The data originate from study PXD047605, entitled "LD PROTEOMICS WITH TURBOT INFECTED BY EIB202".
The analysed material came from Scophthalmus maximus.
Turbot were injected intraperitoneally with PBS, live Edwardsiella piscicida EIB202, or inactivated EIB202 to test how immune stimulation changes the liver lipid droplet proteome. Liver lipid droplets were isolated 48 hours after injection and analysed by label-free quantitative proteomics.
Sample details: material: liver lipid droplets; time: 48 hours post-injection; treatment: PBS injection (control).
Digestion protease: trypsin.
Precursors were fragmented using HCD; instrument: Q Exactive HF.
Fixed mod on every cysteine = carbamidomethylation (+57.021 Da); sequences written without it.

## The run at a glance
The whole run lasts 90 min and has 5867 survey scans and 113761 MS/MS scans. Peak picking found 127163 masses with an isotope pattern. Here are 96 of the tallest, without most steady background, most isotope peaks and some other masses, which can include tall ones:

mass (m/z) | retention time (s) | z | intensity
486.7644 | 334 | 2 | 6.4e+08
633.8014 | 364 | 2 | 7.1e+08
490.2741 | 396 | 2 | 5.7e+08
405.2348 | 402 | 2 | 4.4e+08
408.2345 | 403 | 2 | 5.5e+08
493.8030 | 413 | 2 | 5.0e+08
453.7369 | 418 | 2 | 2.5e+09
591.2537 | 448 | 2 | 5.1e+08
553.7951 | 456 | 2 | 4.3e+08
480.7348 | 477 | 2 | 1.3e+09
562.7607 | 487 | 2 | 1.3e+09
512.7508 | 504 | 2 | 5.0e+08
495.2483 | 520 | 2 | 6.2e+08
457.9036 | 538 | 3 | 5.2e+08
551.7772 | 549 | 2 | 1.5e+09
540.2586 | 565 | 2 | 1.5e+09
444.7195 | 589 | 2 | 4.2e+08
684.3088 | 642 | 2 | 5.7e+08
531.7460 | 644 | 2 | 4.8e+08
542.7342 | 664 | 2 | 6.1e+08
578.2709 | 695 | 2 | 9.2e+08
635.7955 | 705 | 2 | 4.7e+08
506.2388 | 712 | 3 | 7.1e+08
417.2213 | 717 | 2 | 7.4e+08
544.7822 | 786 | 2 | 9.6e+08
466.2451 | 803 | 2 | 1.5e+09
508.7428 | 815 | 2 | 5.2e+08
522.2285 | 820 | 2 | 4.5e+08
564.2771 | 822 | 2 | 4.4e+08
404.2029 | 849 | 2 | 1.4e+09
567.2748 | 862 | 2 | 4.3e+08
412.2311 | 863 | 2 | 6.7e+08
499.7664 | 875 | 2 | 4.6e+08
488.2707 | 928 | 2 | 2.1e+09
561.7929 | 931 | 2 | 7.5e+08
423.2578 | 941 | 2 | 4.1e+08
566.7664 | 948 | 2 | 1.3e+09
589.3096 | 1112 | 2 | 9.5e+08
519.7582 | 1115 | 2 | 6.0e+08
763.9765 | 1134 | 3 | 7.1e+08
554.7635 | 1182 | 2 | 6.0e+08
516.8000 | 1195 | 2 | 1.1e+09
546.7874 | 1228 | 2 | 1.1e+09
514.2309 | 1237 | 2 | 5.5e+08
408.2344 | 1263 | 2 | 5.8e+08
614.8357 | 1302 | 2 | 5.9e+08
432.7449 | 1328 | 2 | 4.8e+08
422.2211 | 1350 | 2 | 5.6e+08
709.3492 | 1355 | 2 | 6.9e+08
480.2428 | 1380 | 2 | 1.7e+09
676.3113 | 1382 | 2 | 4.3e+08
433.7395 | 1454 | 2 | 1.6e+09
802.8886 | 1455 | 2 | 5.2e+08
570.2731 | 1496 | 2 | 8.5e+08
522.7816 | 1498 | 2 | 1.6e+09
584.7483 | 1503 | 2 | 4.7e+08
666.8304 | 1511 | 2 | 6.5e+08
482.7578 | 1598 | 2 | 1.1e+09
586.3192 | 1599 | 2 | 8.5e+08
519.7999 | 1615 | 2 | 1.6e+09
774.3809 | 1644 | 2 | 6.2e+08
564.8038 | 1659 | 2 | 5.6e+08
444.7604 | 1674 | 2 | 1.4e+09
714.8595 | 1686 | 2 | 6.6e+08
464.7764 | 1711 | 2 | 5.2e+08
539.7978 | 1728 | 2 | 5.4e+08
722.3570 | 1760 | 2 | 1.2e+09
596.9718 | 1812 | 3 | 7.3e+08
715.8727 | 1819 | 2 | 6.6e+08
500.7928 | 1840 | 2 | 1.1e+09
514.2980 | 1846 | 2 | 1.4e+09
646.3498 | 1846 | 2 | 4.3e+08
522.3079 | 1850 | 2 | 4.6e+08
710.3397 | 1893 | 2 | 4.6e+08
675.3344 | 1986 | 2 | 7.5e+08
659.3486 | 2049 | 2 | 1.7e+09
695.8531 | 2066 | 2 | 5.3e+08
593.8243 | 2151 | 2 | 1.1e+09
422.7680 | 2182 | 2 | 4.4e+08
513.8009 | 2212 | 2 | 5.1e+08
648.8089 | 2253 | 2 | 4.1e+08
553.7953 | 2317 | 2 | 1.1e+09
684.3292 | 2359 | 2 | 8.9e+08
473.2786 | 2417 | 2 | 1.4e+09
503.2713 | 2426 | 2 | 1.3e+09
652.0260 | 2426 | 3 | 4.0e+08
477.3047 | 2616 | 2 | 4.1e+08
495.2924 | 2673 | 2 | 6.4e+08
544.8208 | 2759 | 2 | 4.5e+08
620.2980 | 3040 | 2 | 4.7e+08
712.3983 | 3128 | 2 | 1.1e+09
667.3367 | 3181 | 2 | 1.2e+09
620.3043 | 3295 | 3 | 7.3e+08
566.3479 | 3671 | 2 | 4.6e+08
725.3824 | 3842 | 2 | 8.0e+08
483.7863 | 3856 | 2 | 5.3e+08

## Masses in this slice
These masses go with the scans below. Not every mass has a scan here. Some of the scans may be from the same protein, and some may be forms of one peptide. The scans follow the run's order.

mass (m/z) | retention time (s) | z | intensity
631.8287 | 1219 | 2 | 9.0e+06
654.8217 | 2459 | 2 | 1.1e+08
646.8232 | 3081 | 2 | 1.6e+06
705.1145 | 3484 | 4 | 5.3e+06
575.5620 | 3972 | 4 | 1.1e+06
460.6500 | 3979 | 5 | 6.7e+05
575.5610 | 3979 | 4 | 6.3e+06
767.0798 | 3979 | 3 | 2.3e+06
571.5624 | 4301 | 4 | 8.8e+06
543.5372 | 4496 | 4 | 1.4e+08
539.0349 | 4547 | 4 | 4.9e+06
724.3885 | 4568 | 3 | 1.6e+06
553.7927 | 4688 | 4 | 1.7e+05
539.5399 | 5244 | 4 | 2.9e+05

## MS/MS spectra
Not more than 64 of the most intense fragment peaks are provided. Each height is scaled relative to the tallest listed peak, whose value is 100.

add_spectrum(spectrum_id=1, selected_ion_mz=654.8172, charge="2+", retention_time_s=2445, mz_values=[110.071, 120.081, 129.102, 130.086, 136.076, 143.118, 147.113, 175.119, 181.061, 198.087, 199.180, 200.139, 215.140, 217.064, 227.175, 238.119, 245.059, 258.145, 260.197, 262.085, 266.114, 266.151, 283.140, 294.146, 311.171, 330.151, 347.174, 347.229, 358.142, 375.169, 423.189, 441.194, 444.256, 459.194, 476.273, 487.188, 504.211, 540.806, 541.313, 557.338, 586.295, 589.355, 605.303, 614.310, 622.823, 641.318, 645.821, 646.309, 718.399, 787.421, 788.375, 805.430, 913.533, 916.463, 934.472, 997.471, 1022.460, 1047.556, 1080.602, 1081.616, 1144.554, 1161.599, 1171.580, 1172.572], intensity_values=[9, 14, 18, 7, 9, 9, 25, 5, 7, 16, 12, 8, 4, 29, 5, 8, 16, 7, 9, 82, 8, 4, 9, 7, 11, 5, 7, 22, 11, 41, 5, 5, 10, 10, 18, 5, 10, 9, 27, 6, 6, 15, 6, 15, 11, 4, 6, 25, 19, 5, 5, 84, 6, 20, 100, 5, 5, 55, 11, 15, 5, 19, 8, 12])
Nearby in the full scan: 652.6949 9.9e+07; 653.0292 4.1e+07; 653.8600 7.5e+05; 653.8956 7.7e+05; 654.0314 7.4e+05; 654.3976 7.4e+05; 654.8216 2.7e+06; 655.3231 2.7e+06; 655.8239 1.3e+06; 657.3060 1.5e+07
Candidate peptides:
1) M(+15.99)NLESEIESLK [90%]
Labelled peaks: 147.113 [y1], 260.197 [y2], 347.229 [y3], 476.273 [y4], 589.355 [y5], 718.399 [y6], 805.430 [y7], 934.472 [y8], 1047.556 [y9], 1161.599 [y10], 262.085 [b2], 375.169 [b3], 504.211 [b4], 129.102 [y1-18], 130.086 [y1-17], 787.421 [y7-18], 916.463 [y8-18], 198.087 [b2-64], 245.059 [b2-17], 311.171 [b3-64], 358.142 [b3-17], 487.188 [b4-17], 347.174 [a3], 622.823 [precursor-64(2+)], 645.821 [precursor-18(2+)], 646.309 [precursor-17(2+)]

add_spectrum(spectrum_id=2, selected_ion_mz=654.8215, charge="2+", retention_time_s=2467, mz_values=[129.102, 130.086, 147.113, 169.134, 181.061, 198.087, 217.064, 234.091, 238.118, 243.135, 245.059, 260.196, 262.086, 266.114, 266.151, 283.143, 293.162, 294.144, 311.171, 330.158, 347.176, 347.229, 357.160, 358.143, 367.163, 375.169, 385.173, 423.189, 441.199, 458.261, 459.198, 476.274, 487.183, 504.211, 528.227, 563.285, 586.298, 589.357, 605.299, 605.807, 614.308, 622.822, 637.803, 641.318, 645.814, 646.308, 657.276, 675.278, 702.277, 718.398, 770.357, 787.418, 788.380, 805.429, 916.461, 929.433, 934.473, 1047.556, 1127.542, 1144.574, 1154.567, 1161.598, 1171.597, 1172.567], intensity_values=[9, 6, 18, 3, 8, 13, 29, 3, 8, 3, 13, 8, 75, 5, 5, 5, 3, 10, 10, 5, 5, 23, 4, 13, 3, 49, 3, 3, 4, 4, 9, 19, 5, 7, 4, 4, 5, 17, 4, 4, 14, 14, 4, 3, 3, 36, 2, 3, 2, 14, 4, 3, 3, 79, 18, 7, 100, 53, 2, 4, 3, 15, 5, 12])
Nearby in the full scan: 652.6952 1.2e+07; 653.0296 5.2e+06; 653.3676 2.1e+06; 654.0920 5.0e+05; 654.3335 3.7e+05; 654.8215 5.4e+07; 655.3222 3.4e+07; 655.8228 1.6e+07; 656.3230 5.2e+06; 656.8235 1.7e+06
The same precursor as scan 1 and at about the same time. Shared peaks include scan 1's y3, y4, y5, y6, y7, y8, y9 and y10.
Candidate peptides:
1) M(+15.99)NLESEIESLK [99%]
Labelled peaks: 147.113 [y1], 260.196 [y2], 347.229 [y3], 476.274 [y4], 589.357 [y5], 718.398 [y6], 805.429 [y7], 934.473 [y8], 1047.556 [y9], 1161.598 [y10], 262.086 [b2], 375.169 [b3], 504.211 [b4], 129.102 [y1-18], 130.086 [y1-17], 458.261 [y4-18], 787.418 [y7-18], 916.461 [y8-18], 1144.574 [y10-17], 198.087 [b2-64], 245.059 [b2-17], 311.171 [b3-64], 357.160 [b3-18], 358.143 [b3-17], 487.183 [b4-17], 702.277 [b6-18], 234.091 [a2], 347.176 [a3], 622.822 [precursor-64(2+)], 645.814 [precursor-18(2+)], 646.308 [precursor-17(2+)], 243.135 [int. LE]

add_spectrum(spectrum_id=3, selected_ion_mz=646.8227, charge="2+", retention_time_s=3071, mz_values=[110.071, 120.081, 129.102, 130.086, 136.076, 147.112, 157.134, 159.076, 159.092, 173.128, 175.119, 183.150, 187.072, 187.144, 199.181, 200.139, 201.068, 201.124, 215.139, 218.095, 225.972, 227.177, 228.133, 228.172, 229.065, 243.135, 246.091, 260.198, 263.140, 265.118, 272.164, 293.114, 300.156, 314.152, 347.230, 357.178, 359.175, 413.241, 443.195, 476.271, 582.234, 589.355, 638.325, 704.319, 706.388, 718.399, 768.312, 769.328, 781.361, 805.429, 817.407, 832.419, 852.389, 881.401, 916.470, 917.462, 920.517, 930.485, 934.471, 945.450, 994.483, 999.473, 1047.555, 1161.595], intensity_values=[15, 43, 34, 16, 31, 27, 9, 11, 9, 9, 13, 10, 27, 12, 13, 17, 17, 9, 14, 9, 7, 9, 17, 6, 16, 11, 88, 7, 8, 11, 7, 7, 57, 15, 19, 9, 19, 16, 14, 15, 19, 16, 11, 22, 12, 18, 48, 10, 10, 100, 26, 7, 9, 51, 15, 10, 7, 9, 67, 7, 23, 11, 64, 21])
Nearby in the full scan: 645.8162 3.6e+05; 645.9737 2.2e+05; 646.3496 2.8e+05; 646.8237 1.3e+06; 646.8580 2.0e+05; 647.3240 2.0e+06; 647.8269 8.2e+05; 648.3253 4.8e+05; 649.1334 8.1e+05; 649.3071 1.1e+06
Compared with scan 1, this peptide measures about 15.99 Da lighter. The peaks in common include that scan's y3, y4, y5, y6, y7, y8, y9 and y10. Moved by the same mass: scan 1's b2 to 246.091, b3 to 359.175.
Candidate peptides:
1) MNLESEIESLK [99%]
Labelled peaks: 147.112 [y1], 260.198 [y2], 347.230 [y3], 476.271 [y4], 589.355 [y5], 718.399 [y6], 805.429 [y7], 934.471 [y8], 1047.555 [y9], 1161.595 [y10], 246.091 [b2], 359.175 [b3], 129.102 [y1-18], 130.086 [y1-17], 916.470 [y8-18], 229.065 [b2-17], 218.095 [a2], 173.128 [int. SL-28], 200.139 [int. NL-28], 201.124 [int. SL], 215.139 [int. LE-28], 228.133 [int. NL], 243.135 [int. LE], 357.178 [int. NLE]

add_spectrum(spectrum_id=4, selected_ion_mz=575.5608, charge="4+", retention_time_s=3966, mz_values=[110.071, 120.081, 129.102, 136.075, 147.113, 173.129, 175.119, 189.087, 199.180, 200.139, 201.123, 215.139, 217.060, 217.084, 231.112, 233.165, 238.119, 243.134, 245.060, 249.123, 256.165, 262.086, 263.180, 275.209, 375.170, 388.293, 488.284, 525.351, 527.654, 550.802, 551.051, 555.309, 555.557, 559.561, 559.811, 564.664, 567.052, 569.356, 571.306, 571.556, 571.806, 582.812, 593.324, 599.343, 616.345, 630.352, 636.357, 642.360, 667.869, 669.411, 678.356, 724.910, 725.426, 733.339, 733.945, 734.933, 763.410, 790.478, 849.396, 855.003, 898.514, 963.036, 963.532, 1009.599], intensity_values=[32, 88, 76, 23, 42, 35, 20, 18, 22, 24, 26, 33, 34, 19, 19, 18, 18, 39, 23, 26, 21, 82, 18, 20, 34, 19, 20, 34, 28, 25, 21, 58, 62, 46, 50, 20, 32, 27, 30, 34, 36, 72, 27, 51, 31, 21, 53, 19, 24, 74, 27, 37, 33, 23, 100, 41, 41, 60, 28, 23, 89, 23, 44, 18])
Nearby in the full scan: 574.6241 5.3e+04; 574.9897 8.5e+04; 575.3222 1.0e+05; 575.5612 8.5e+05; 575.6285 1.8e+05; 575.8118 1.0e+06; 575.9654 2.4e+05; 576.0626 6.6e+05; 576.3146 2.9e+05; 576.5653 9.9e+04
Relative to scan 2, the neutral mass is about 990.59 Da heavier. The peaks in common include that scan's b2, b3 and y1.
Candidate peptides:
1) M(+15.99)NLESEIESLKEELIHLKK [99%]
Labelled peaks: 147.113 [y1], 275.209 [y2], 388.293 [y3], 525.351 [y4], 263.180 [y4(2+)], 1009.599 [y8], 569.356 [y9(2+)], 669.411 [y11(2+)], 733.945 [y12(2+)], 790.478 [y13(2+)], 855.003 [y14(2+)], 898.514 [y15(2+)], 599.343 [y15(3+)], 963.036 [y16(2+)], 642.360 [y16(3+)], 262.086 [b2], 375.170 [b3], 129.102 [y1-18], 725.426 [y12-17(2+)], 245.060 [b2-17], 559.561 [precursor-64(4+)], 571.306 [precursor-17(4+)], 110.071 [H immonium], 559.811 [precursor-64(4+) isotope], 571.556 [precursor-17(4+) isotope], 571.806 [precursor-17(4+) 2nd isotope], 963.532 [y16(2+) isotope]

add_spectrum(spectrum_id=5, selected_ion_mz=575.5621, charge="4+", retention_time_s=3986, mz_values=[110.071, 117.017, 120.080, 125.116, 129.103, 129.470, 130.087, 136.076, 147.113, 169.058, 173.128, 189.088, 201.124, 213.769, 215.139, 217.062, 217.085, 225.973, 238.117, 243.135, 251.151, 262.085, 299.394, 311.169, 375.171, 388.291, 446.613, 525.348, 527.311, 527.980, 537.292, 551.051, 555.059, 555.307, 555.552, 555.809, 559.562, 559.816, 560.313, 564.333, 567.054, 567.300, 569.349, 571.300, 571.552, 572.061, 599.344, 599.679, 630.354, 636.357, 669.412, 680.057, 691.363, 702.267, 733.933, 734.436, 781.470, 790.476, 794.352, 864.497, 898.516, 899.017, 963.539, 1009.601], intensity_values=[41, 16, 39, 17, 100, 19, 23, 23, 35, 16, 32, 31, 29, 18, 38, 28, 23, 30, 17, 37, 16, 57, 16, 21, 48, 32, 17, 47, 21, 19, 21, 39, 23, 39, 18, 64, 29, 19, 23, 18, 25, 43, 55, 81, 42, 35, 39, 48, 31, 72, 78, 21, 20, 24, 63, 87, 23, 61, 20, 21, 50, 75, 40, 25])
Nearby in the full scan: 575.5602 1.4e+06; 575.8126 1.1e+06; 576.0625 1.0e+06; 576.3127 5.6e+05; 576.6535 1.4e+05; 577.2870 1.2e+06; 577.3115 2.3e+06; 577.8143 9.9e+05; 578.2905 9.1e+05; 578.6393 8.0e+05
The same precursor as scan 4 and at about the same time. Recurring here: that scan's y4, y8, y9(2+), y11(2+), y12(2+), y13(2+), y15(2+) and y15(3+).
Candidate peptides:
1) M(+15.99)NLESEIESLKEELIHLKK [99%]
Labelled peaks: 147.113 [y1], 388.291 [y3], 525.348 [y4], 1009.601 [y8], 569.349 [y9(2+)], 669.412 [y11(2+)], 446.613 [y11(3+)], 733.933 [y12(2+)], 790.476 [y13(2+)], 898.516 [y15(2+)], 599.344 [y15(3+)], 680.057 [y17(3+)], 262.085 [b2], 375.171 [b3], 129.103 [y1-18], 130.087 [y1-17], 781.470 [y13-18(2+)], 311.169 [b3-64], 702.267 [b6-18], 559.562 [precursor-64(4+)], 571.300 [precursor-17(4+)], 110.071 [H immonium], 559.816 [precursor-64(4+) isotope], 571.552 [precursor-17(4+) isotope], 599.679 [y15(3+) isotope], 734.436 [y12(2+) isotope], 899.017 [y15(2+) isotope]

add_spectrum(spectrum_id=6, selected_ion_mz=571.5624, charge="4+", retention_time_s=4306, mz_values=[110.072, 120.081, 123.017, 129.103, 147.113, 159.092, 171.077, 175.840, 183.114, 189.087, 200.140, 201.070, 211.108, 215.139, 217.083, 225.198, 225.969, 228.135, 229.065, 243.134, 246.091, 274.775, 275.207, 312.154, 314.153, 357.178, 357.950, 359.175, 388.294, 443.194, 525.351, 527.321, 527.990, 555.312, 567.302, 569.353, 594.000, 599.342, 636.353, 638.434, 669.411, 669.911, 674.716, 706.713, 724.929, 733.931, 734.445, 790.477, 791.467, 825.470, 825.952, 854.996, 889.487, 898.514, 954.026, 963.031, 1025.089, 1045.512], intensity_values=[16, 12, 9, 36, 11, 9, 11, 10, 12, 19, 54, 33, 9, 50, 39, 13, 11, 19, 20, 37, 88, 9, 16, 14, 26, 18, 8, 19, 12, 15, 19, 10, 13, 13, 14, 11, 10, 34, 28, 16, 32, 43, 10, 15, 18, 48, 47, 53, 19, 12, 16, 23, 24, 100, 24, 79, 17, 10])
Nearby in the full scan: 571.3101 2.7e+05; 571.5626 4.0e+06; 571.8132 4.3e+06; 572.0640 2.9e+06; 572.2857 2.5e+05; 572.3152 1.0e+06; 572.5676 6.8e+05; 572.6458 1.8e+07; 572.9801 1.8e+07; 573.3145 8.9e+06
Relative to scan 4, this peptide measures about 15.99 Da lighter. Recurring here: that scan's y9(2+), y11(2+), y12(2+), y13(2+), y14(2+), y15(2+), y15(3+) and y16(2+). Shifted by that mass: scan 4's b2 to 246.091, b3 to 359.175.
Candidate peptides:
1) MNLESEIESLKEELIHLKK [99%]
Labelled peaks: 147.113 [y1], 275.207 [y2], 388.294 [y3], 525.351 [y4], 638.434 [y5], 569.353 [y9(2+)], 669.411 [y11(2+)], 733.931 [y12(2+)], 790.477 [y13(2+)], 527.321 [y13(3+)], 854.996 [y14(2+)], 898.514 [y15(2+)], 599.342 [y15(3+)], 963.031 [y16(2+)], 246.091 [b2], 359.175 [b3], 129.103 [y1-18], 724.929 [y12-18(2+)], 954.026 [y16-18(2+)], 229.065 [b2-17], 567.302 [precursor-17(4+)], 189.087 [int. ES-28], 200.140 [int. NL-28], 215.139 [int. LE-28], 217.083 [int. ES], 228.135 [int. NL], 243.134 [int. LE], 357.178 [int. NLE], 110.072 [H immonium], 669.911 [y11(2+) isotope]

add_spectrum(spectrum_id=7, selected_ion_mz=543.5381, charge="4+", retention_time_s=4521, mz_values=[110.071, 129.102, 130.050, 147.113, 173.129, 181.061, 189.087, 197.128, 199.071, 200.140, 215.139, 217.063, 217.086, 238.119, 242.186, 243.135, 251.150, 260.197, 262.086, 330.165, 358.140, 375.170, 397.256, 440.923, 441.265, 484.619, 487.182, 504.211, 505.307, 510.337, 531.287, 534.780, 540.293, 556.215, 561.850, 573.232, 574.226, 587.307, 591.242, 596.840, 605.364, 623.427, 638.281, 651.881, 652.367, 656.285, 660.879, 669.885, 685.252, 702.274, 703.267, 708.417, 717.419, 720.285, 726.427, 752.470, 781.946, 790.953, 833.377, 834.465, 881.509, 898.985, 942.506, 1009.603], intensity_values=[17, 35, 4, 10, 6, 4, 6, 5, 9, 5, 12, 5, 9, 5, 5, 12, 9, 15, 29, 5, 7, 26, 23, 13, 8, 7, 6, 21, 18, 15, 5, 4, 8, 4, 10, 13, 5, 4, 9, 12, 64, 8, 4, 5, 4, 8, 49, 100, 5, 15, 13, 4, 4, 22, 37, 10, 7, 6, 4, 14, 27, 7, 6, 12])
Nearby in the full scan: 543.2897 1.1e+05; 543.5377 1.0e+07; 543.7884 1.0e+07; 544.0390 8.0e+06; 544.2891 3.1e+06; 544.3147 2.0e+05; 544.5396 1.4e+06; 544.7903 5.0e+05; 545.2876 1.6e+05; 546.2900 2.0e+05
Against scan 4, this peptide measures about 128.09 Da lighter. Recurring here: scan 4's b2, b3 and y1. Moved by the same mass, divided by the ion's charge: scan 4's y3 to 260.197 (y2 here), y4 to 397.256 (y3 here), y8 to 881.509 (y7 here), y9(2+) to 505.307 (y8(2+) here), y11(2+) to 605.364 (y10(2+) here).
Candidate peptides:
1) M(+15.99)NLESEIESLKEELIHLK [99%]
Labelled peaks: 147.113 [y1], 260.197 [y2], 397.256 [y3], 510.337 [y4], 623.427 [y5], 752.470 [y6], 881.509 [y7], 441.265 [y7(2+)], 1009.603 [y8], 505.307 [y8(2+)], 561.850 [y9(2+)], 605.364 [y10(2+)], 669.885 [y11(2+)], 726.427 [y12(2+)], 484.619 [y12(3+)], 790.953 [y13(2+)], 834.465 [y14(2+)], 898.985 [y15(2+)], 262.086 [b2], 375.170 [b3], 504.211 [b4], 591.242 [b5], 720.285 [b6], 833.377 [b7], 129.102 [y1-18], 242.186 [y2-18], 660.879 [y11-18(2+)], 717.419 [y12-18(2+)], 781.946 [y13-18(2+)], 358.140 [b3-17], 487.182 [b4-17], 573.232 [b5-18], 574.226 [b5-17], 656.285 [b6-64], 702.274 [b6-18], 703.267 [b6-17], 215.139 [int. LE-28], 243.135 [int. LE], 251.150 [int. IH], 330.165 [int. LES], 110.071 [H immonium]

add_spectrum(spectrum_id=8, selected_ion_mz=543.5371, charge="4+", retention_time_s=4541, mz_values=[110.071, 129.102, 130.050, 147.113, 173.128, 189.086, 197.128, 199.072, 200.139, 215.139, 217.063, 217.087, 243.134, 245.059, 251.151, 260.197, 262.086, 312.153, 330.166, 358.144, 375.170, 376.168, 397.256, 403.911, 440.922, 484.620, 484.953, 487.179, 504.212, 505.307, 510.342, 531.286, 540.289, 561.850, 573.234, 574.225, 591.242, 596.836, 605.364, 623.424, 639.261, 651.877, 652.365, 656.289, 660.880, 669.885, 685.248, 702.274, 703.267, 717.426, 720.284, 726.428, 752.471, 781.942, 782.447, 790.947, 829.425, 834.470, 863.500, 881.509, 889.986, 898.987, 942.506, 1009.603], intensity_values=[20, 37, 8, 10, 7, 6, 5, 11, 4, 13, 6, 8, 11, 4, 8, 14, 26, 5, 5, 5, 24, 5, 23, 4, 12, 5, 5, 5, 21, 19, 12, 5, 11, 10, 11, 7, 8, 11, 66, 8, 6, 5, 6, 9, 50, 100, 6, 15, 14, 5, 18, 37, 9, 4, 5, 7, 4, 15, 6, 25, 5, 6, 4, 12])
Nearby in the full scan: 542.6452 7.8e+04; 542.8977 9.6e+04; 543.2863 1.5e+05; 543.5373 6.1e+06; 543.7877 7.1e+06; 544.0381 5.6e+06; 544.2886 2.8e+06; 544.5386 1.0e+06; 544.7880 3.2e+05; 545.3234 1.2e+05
Same precursor as scan 7 and at about the same time. Recurring here: that scan's y9(2+), y10(2+), y11(2+), y12(2+), y12(3+), y13(2+), y14(2+) and y15(2+).
Candidate peptides:
1) M(+15.99)NLESEIESLKEELIHLK [99%]
Labelled peaks: 147.113 [y1], 260.197 [y2], 397.256 [y3], 510.342 [y4], 623.424 [y5], 752.471 [y6], 881.509 [y7], 1009.603 [y8], 505.307 [y8(2+)], 561.850 [y9(2+)], 605.364 [y10(2+)], 403.911 [y10(3+)], 669.885 [y11(2+)], 726.428 [y12(2+)], 484.620 [y12(3+)], 790.947 [y13(2+)], 834.470 [y14(2+)], 898.987 [y15(2+)], 262.086 [b2], 375.170 [b3], 504.212 [b4], 591.242 [b5], 720.284 [b6], 129.102 [y1-18], 863.500 [y7-18], 660.880 [y11-18(2+)], 717.426 [y12-18(2+)], 781.942 [y13-18(2+)], 889.986 [y15-18(2+)], 245.059 [b2-17], 358.144 [b3-17], 573.234 [b5-18], 656.289 [b6-64], 702.274 [b6-18], 703.267 [b6-17], 215.139 [int. LE-28], 243.134 [int. LE], 251.151 [int. IH], 312.153 [int. LES-18], 330.166 [int. LES], 110.071 [H immonium], 484.953 [y12(3+) isotope], 782.447 [y13-18(2+) isotope]

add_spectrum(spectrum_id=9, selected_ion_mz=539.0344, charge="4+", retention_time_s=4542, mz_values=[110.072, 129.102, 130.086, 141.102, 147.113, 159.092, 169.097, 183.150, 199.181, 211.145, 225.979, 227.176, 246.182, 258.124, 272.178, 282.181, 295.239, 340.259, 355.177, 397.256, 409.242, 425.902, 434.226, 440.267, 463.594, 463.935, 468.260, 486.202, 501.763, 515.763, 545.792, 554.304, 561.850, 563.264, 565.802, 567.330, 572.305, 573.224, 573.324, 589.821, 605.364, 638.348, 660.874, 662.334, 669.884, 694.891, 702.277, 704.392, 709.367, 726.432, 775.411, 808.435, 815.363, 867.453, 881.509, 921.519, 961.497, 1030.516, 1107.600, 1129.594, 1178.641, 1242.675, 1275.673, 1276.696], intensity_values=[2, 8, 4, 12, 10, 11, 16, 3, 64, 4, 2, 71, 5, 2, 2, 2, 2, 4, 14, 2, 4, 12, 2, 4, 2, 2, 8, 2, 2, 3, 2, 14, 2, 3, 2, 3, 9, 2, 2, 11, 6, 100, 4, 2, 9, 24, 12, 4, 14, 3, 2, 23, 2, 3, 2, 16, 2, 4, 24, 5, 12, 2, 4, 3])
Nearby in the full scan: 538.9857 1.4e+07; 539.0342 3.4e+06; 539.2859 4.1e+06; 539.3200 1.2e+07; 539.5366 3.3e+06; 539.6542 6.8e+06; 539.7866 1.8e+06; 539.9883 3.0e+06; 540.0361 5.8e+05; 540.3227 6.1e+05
Candidate peptides:
1) M(+15.99)NLE(-18.01)SEIESLKEELIHLK [15%]
2) M(+15.99)NLES(-18.01)EIESLKEELIHLK [15%]
3) M(+15.99)NLESE(-18.01)IESLKEELIHLK [5%]
Labelled peaks under the best match: 147.113 [y1], 397.256 [y3], 881.509 [y7], 561.850 [y9(2+)], 605.364 [y10(2+)], 669.884 [y11(2+)], 726.432 [y12(2+)], 486.202 [b4], 702.277 [b6], 815.363 [b7], 129.102 [y1-18], 130.086 [y1-17], 660.874 [y11-18(2+)], 110.072 [H immonium]

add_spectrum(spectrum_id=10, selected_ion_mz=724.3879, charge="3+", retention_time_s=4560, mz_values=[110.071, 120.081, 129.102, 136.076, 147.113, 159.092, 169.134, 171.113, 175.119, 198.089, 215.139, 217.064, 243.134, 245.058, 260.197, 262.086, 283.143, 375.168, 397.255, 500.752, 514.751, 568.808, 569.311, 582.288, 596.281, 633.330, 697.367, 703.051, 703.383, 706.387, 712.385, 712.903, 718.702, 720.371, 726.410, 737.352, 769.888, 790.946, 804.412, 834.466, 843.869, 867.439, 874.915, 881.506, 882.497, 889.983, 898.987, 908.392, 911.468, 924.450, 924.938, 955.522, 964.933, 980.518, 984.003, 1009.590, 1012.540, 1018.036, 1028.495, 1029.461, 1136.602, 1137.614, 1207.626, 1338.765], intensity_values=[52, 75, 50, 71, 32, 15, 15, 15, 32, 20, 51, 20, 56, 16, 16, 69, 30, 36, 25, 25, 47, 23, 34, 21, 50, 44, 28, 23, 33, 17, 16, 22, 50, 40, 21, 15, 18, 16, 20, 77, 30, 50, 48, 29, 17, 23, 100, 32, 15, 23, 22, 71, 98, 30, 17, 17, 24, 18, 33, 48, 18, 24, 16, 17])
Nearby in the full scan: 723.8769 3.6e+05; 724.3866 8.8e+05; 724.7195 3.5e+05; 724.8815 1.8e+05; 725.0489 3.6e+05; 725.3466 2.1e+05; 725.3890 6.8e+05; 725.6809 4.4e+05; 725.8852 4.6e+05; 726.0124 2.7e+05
Same neutral mass as scan 7, at another charge. The peaks in common include scan 7's y1, y2, y3, y7, y8, y13(2+), y14(2+) and y15(2+).
Candidate peptides:
1) M(+15.99)NLESEIESLKEELIHLK [90%]
Labelled peaks: 147.113 [y1], 260.197 [y2], 397.255 [y3], 881.506 [y7], 1009.590 [y8], 1338.765 [y11], 790.946 [y13(2+)], 834.466 [y14(2+)], 898.987 [y15(2+)], 955.522 [y16(2+)], 1012.540 [y17(2+)], 262.086 [b2], 375.168 [b3], 129.102 [y1-18], 889.983 [y15-18(2+)], 198.089 [b2-64], 245.058 [b2-17], 703.051 [precursor-64(3+)], 718.702 [precursor-17(3+)], 110.071 [H immonium], 703.383 [precursor-64(3+) isotope]

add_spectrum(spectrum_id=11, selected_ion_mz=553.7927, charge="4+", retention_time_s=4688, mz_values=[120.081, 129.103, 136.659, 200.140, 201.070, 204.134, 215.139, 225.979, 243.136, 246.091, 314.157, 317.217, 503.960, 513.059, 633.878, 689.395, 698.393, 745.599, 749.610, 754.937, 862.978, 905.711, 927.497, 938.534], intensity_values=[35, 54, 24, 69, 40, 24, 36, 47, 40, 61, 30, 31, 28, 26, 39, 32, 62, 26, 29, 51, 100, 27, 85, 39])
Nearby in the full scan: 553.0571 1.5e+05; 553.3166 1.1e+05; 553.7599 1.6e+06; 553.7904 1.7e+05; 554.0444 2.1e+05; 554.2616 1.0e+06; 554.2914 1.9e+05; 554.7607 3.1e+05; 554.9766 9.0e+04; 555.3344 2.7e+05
Candidate peptides: unassigned

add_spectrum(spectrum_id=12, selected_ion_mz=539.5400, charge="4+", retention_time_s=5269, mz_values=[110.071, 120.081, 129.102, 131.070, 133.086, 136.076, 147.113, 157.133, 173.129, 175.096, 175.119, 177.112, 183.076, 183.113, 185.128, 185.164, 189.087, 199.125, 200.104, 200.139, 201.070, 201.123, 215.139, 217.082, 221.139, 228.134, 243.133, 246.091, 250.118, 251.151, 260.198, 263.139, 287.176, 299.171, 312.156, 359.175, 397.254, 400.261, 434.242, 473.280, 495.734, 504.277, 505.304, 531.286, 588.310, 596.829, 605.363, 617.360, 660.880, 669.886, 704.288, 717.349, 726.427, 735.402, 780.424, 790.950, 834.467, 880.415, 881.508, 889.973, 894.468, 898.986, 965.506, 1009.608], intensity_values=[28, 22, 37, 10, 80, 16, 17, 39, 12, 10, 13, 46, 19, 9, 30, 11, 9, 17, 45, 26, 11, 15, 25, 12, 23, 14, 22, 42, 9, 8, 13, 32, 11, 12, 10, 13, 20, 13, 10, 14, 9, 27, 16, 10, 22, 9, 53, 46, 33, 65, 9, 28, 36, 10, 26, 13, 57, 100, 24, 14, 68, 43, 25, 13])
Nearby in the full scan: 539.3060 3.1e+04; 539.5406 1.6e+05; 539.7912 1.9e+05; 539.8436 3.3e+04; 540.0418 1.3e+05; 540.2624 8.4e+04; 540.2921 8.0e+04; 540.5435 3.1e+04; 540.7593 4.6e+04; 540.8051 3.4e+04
Relative to scan 8, the neutral mass is about 15.99 Da lighter. Recurring here: scan 8's y8, y8(2+), y10(2+), y11(2+), y12(2+), y13(2+), y14(2+) and y15(2+). Shifted by that mass: that scan's b2 to 246.091, b3 to 359.175, b6 to 704.288.
Candidate peptides:
1) MNLESEIESLKEELIHLK [99%]
Labelled peaks: 147.113 [y1], 260.198 [y2], 397.254 [y3], 881.508 [y7], 1009.608 [y8], 505.304 [y8(2+)], 605.363 [y10(2+)], 669.886 [y11(2+)], 726.427 [y12(2+)], 790.950 [y13(2+)], 834.467 [y14(2+)], 898.986 [y15(2+)], 246.091 [b2], 359.175 [b3], 704.288 [b6], 129.102 [y1-18], 660.880 [y11-18(2+)], 889.973 [y15-18(2+)], 110.071 [H immonium]

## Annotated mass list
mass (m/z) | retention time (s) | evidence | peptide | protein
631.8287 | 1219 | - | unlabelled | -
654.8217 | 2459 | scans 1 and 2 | M(+15.99)NLESEIESLK | Putative keratin type I cytoskeletal 18-like isoform 2 (A0A2U9C280)
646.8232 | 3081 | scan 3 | MNLESEIESLK | Putative keratin type I cytoskeletal 18-like isoform 2 (A0A2U9C280)
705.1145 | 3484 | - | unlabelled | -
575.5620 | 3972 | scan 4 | M(+15.99)NLESEIESLKEELIHLKK | Putative keratin type I cytoskeletal 18-like isoform 2 (A0A2U9C280)
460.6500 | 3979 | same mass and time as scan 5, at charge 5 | M(+15.99)NLESEIESLKEELIHLKK | Putative keratin type I cytoskeletal 18-like isoform 2 (A0A2U9C280)
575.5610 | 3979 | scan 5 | M(+15.99)NLESEIESLKEELIHLKK | Putative keratin type I cytoskeletal 18-like isoform 2 (A0A2U9C280)
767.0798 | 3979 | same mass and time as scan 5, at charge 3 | M(+15.99)NLESEIESLKEELIHLKK | Putative keratin type I cytoskeletal 18-like isoform 2 (A0A2U9C280)
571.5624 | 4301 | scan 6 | MNLESEIESLKEELIHLKK | Putative keratin type I cytoskeletal 18-like isoform 2 (A0A2U9C280)
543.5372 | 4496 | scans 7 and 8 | M(+15.99)NLESEIESLKEELIHLK | Putative keratin type I cytoskeletal 18-like isoform 2 (A0A2U9C280)
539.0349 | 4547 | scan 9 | M(+15.99)NLE(-18.01)SEIESLKEELIHLK (only a guess) | Putative keratin type I cytoskeletal 18-like isoform 2 (A0A2U9C280), if the peptide is right
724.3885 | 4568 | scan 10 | M(+15.99)NLESEIESLKEELIHLK | Putative keratin type I cytoskeletal 18-like isoform 2 (A0A2U9C280)
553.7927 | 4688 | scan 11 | unlabelled | -
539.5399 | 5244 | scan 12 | MNLESEIESLKEELIHLK | Putative keratin type I cytoskeletal 18-like isoform 2 (A0A2U9C280)

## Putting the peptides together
- Scans 1, 2, 3, 4, 5, 6, 7, 8, 10 and 12: 3 peptides of Putative keratin type I cytoskeletal 18-like isoform 2 (SMAX5B_002699, A0A2U9C280). These scans cover residues 205-223 of its 435 residues. Scan 9 may belong here too.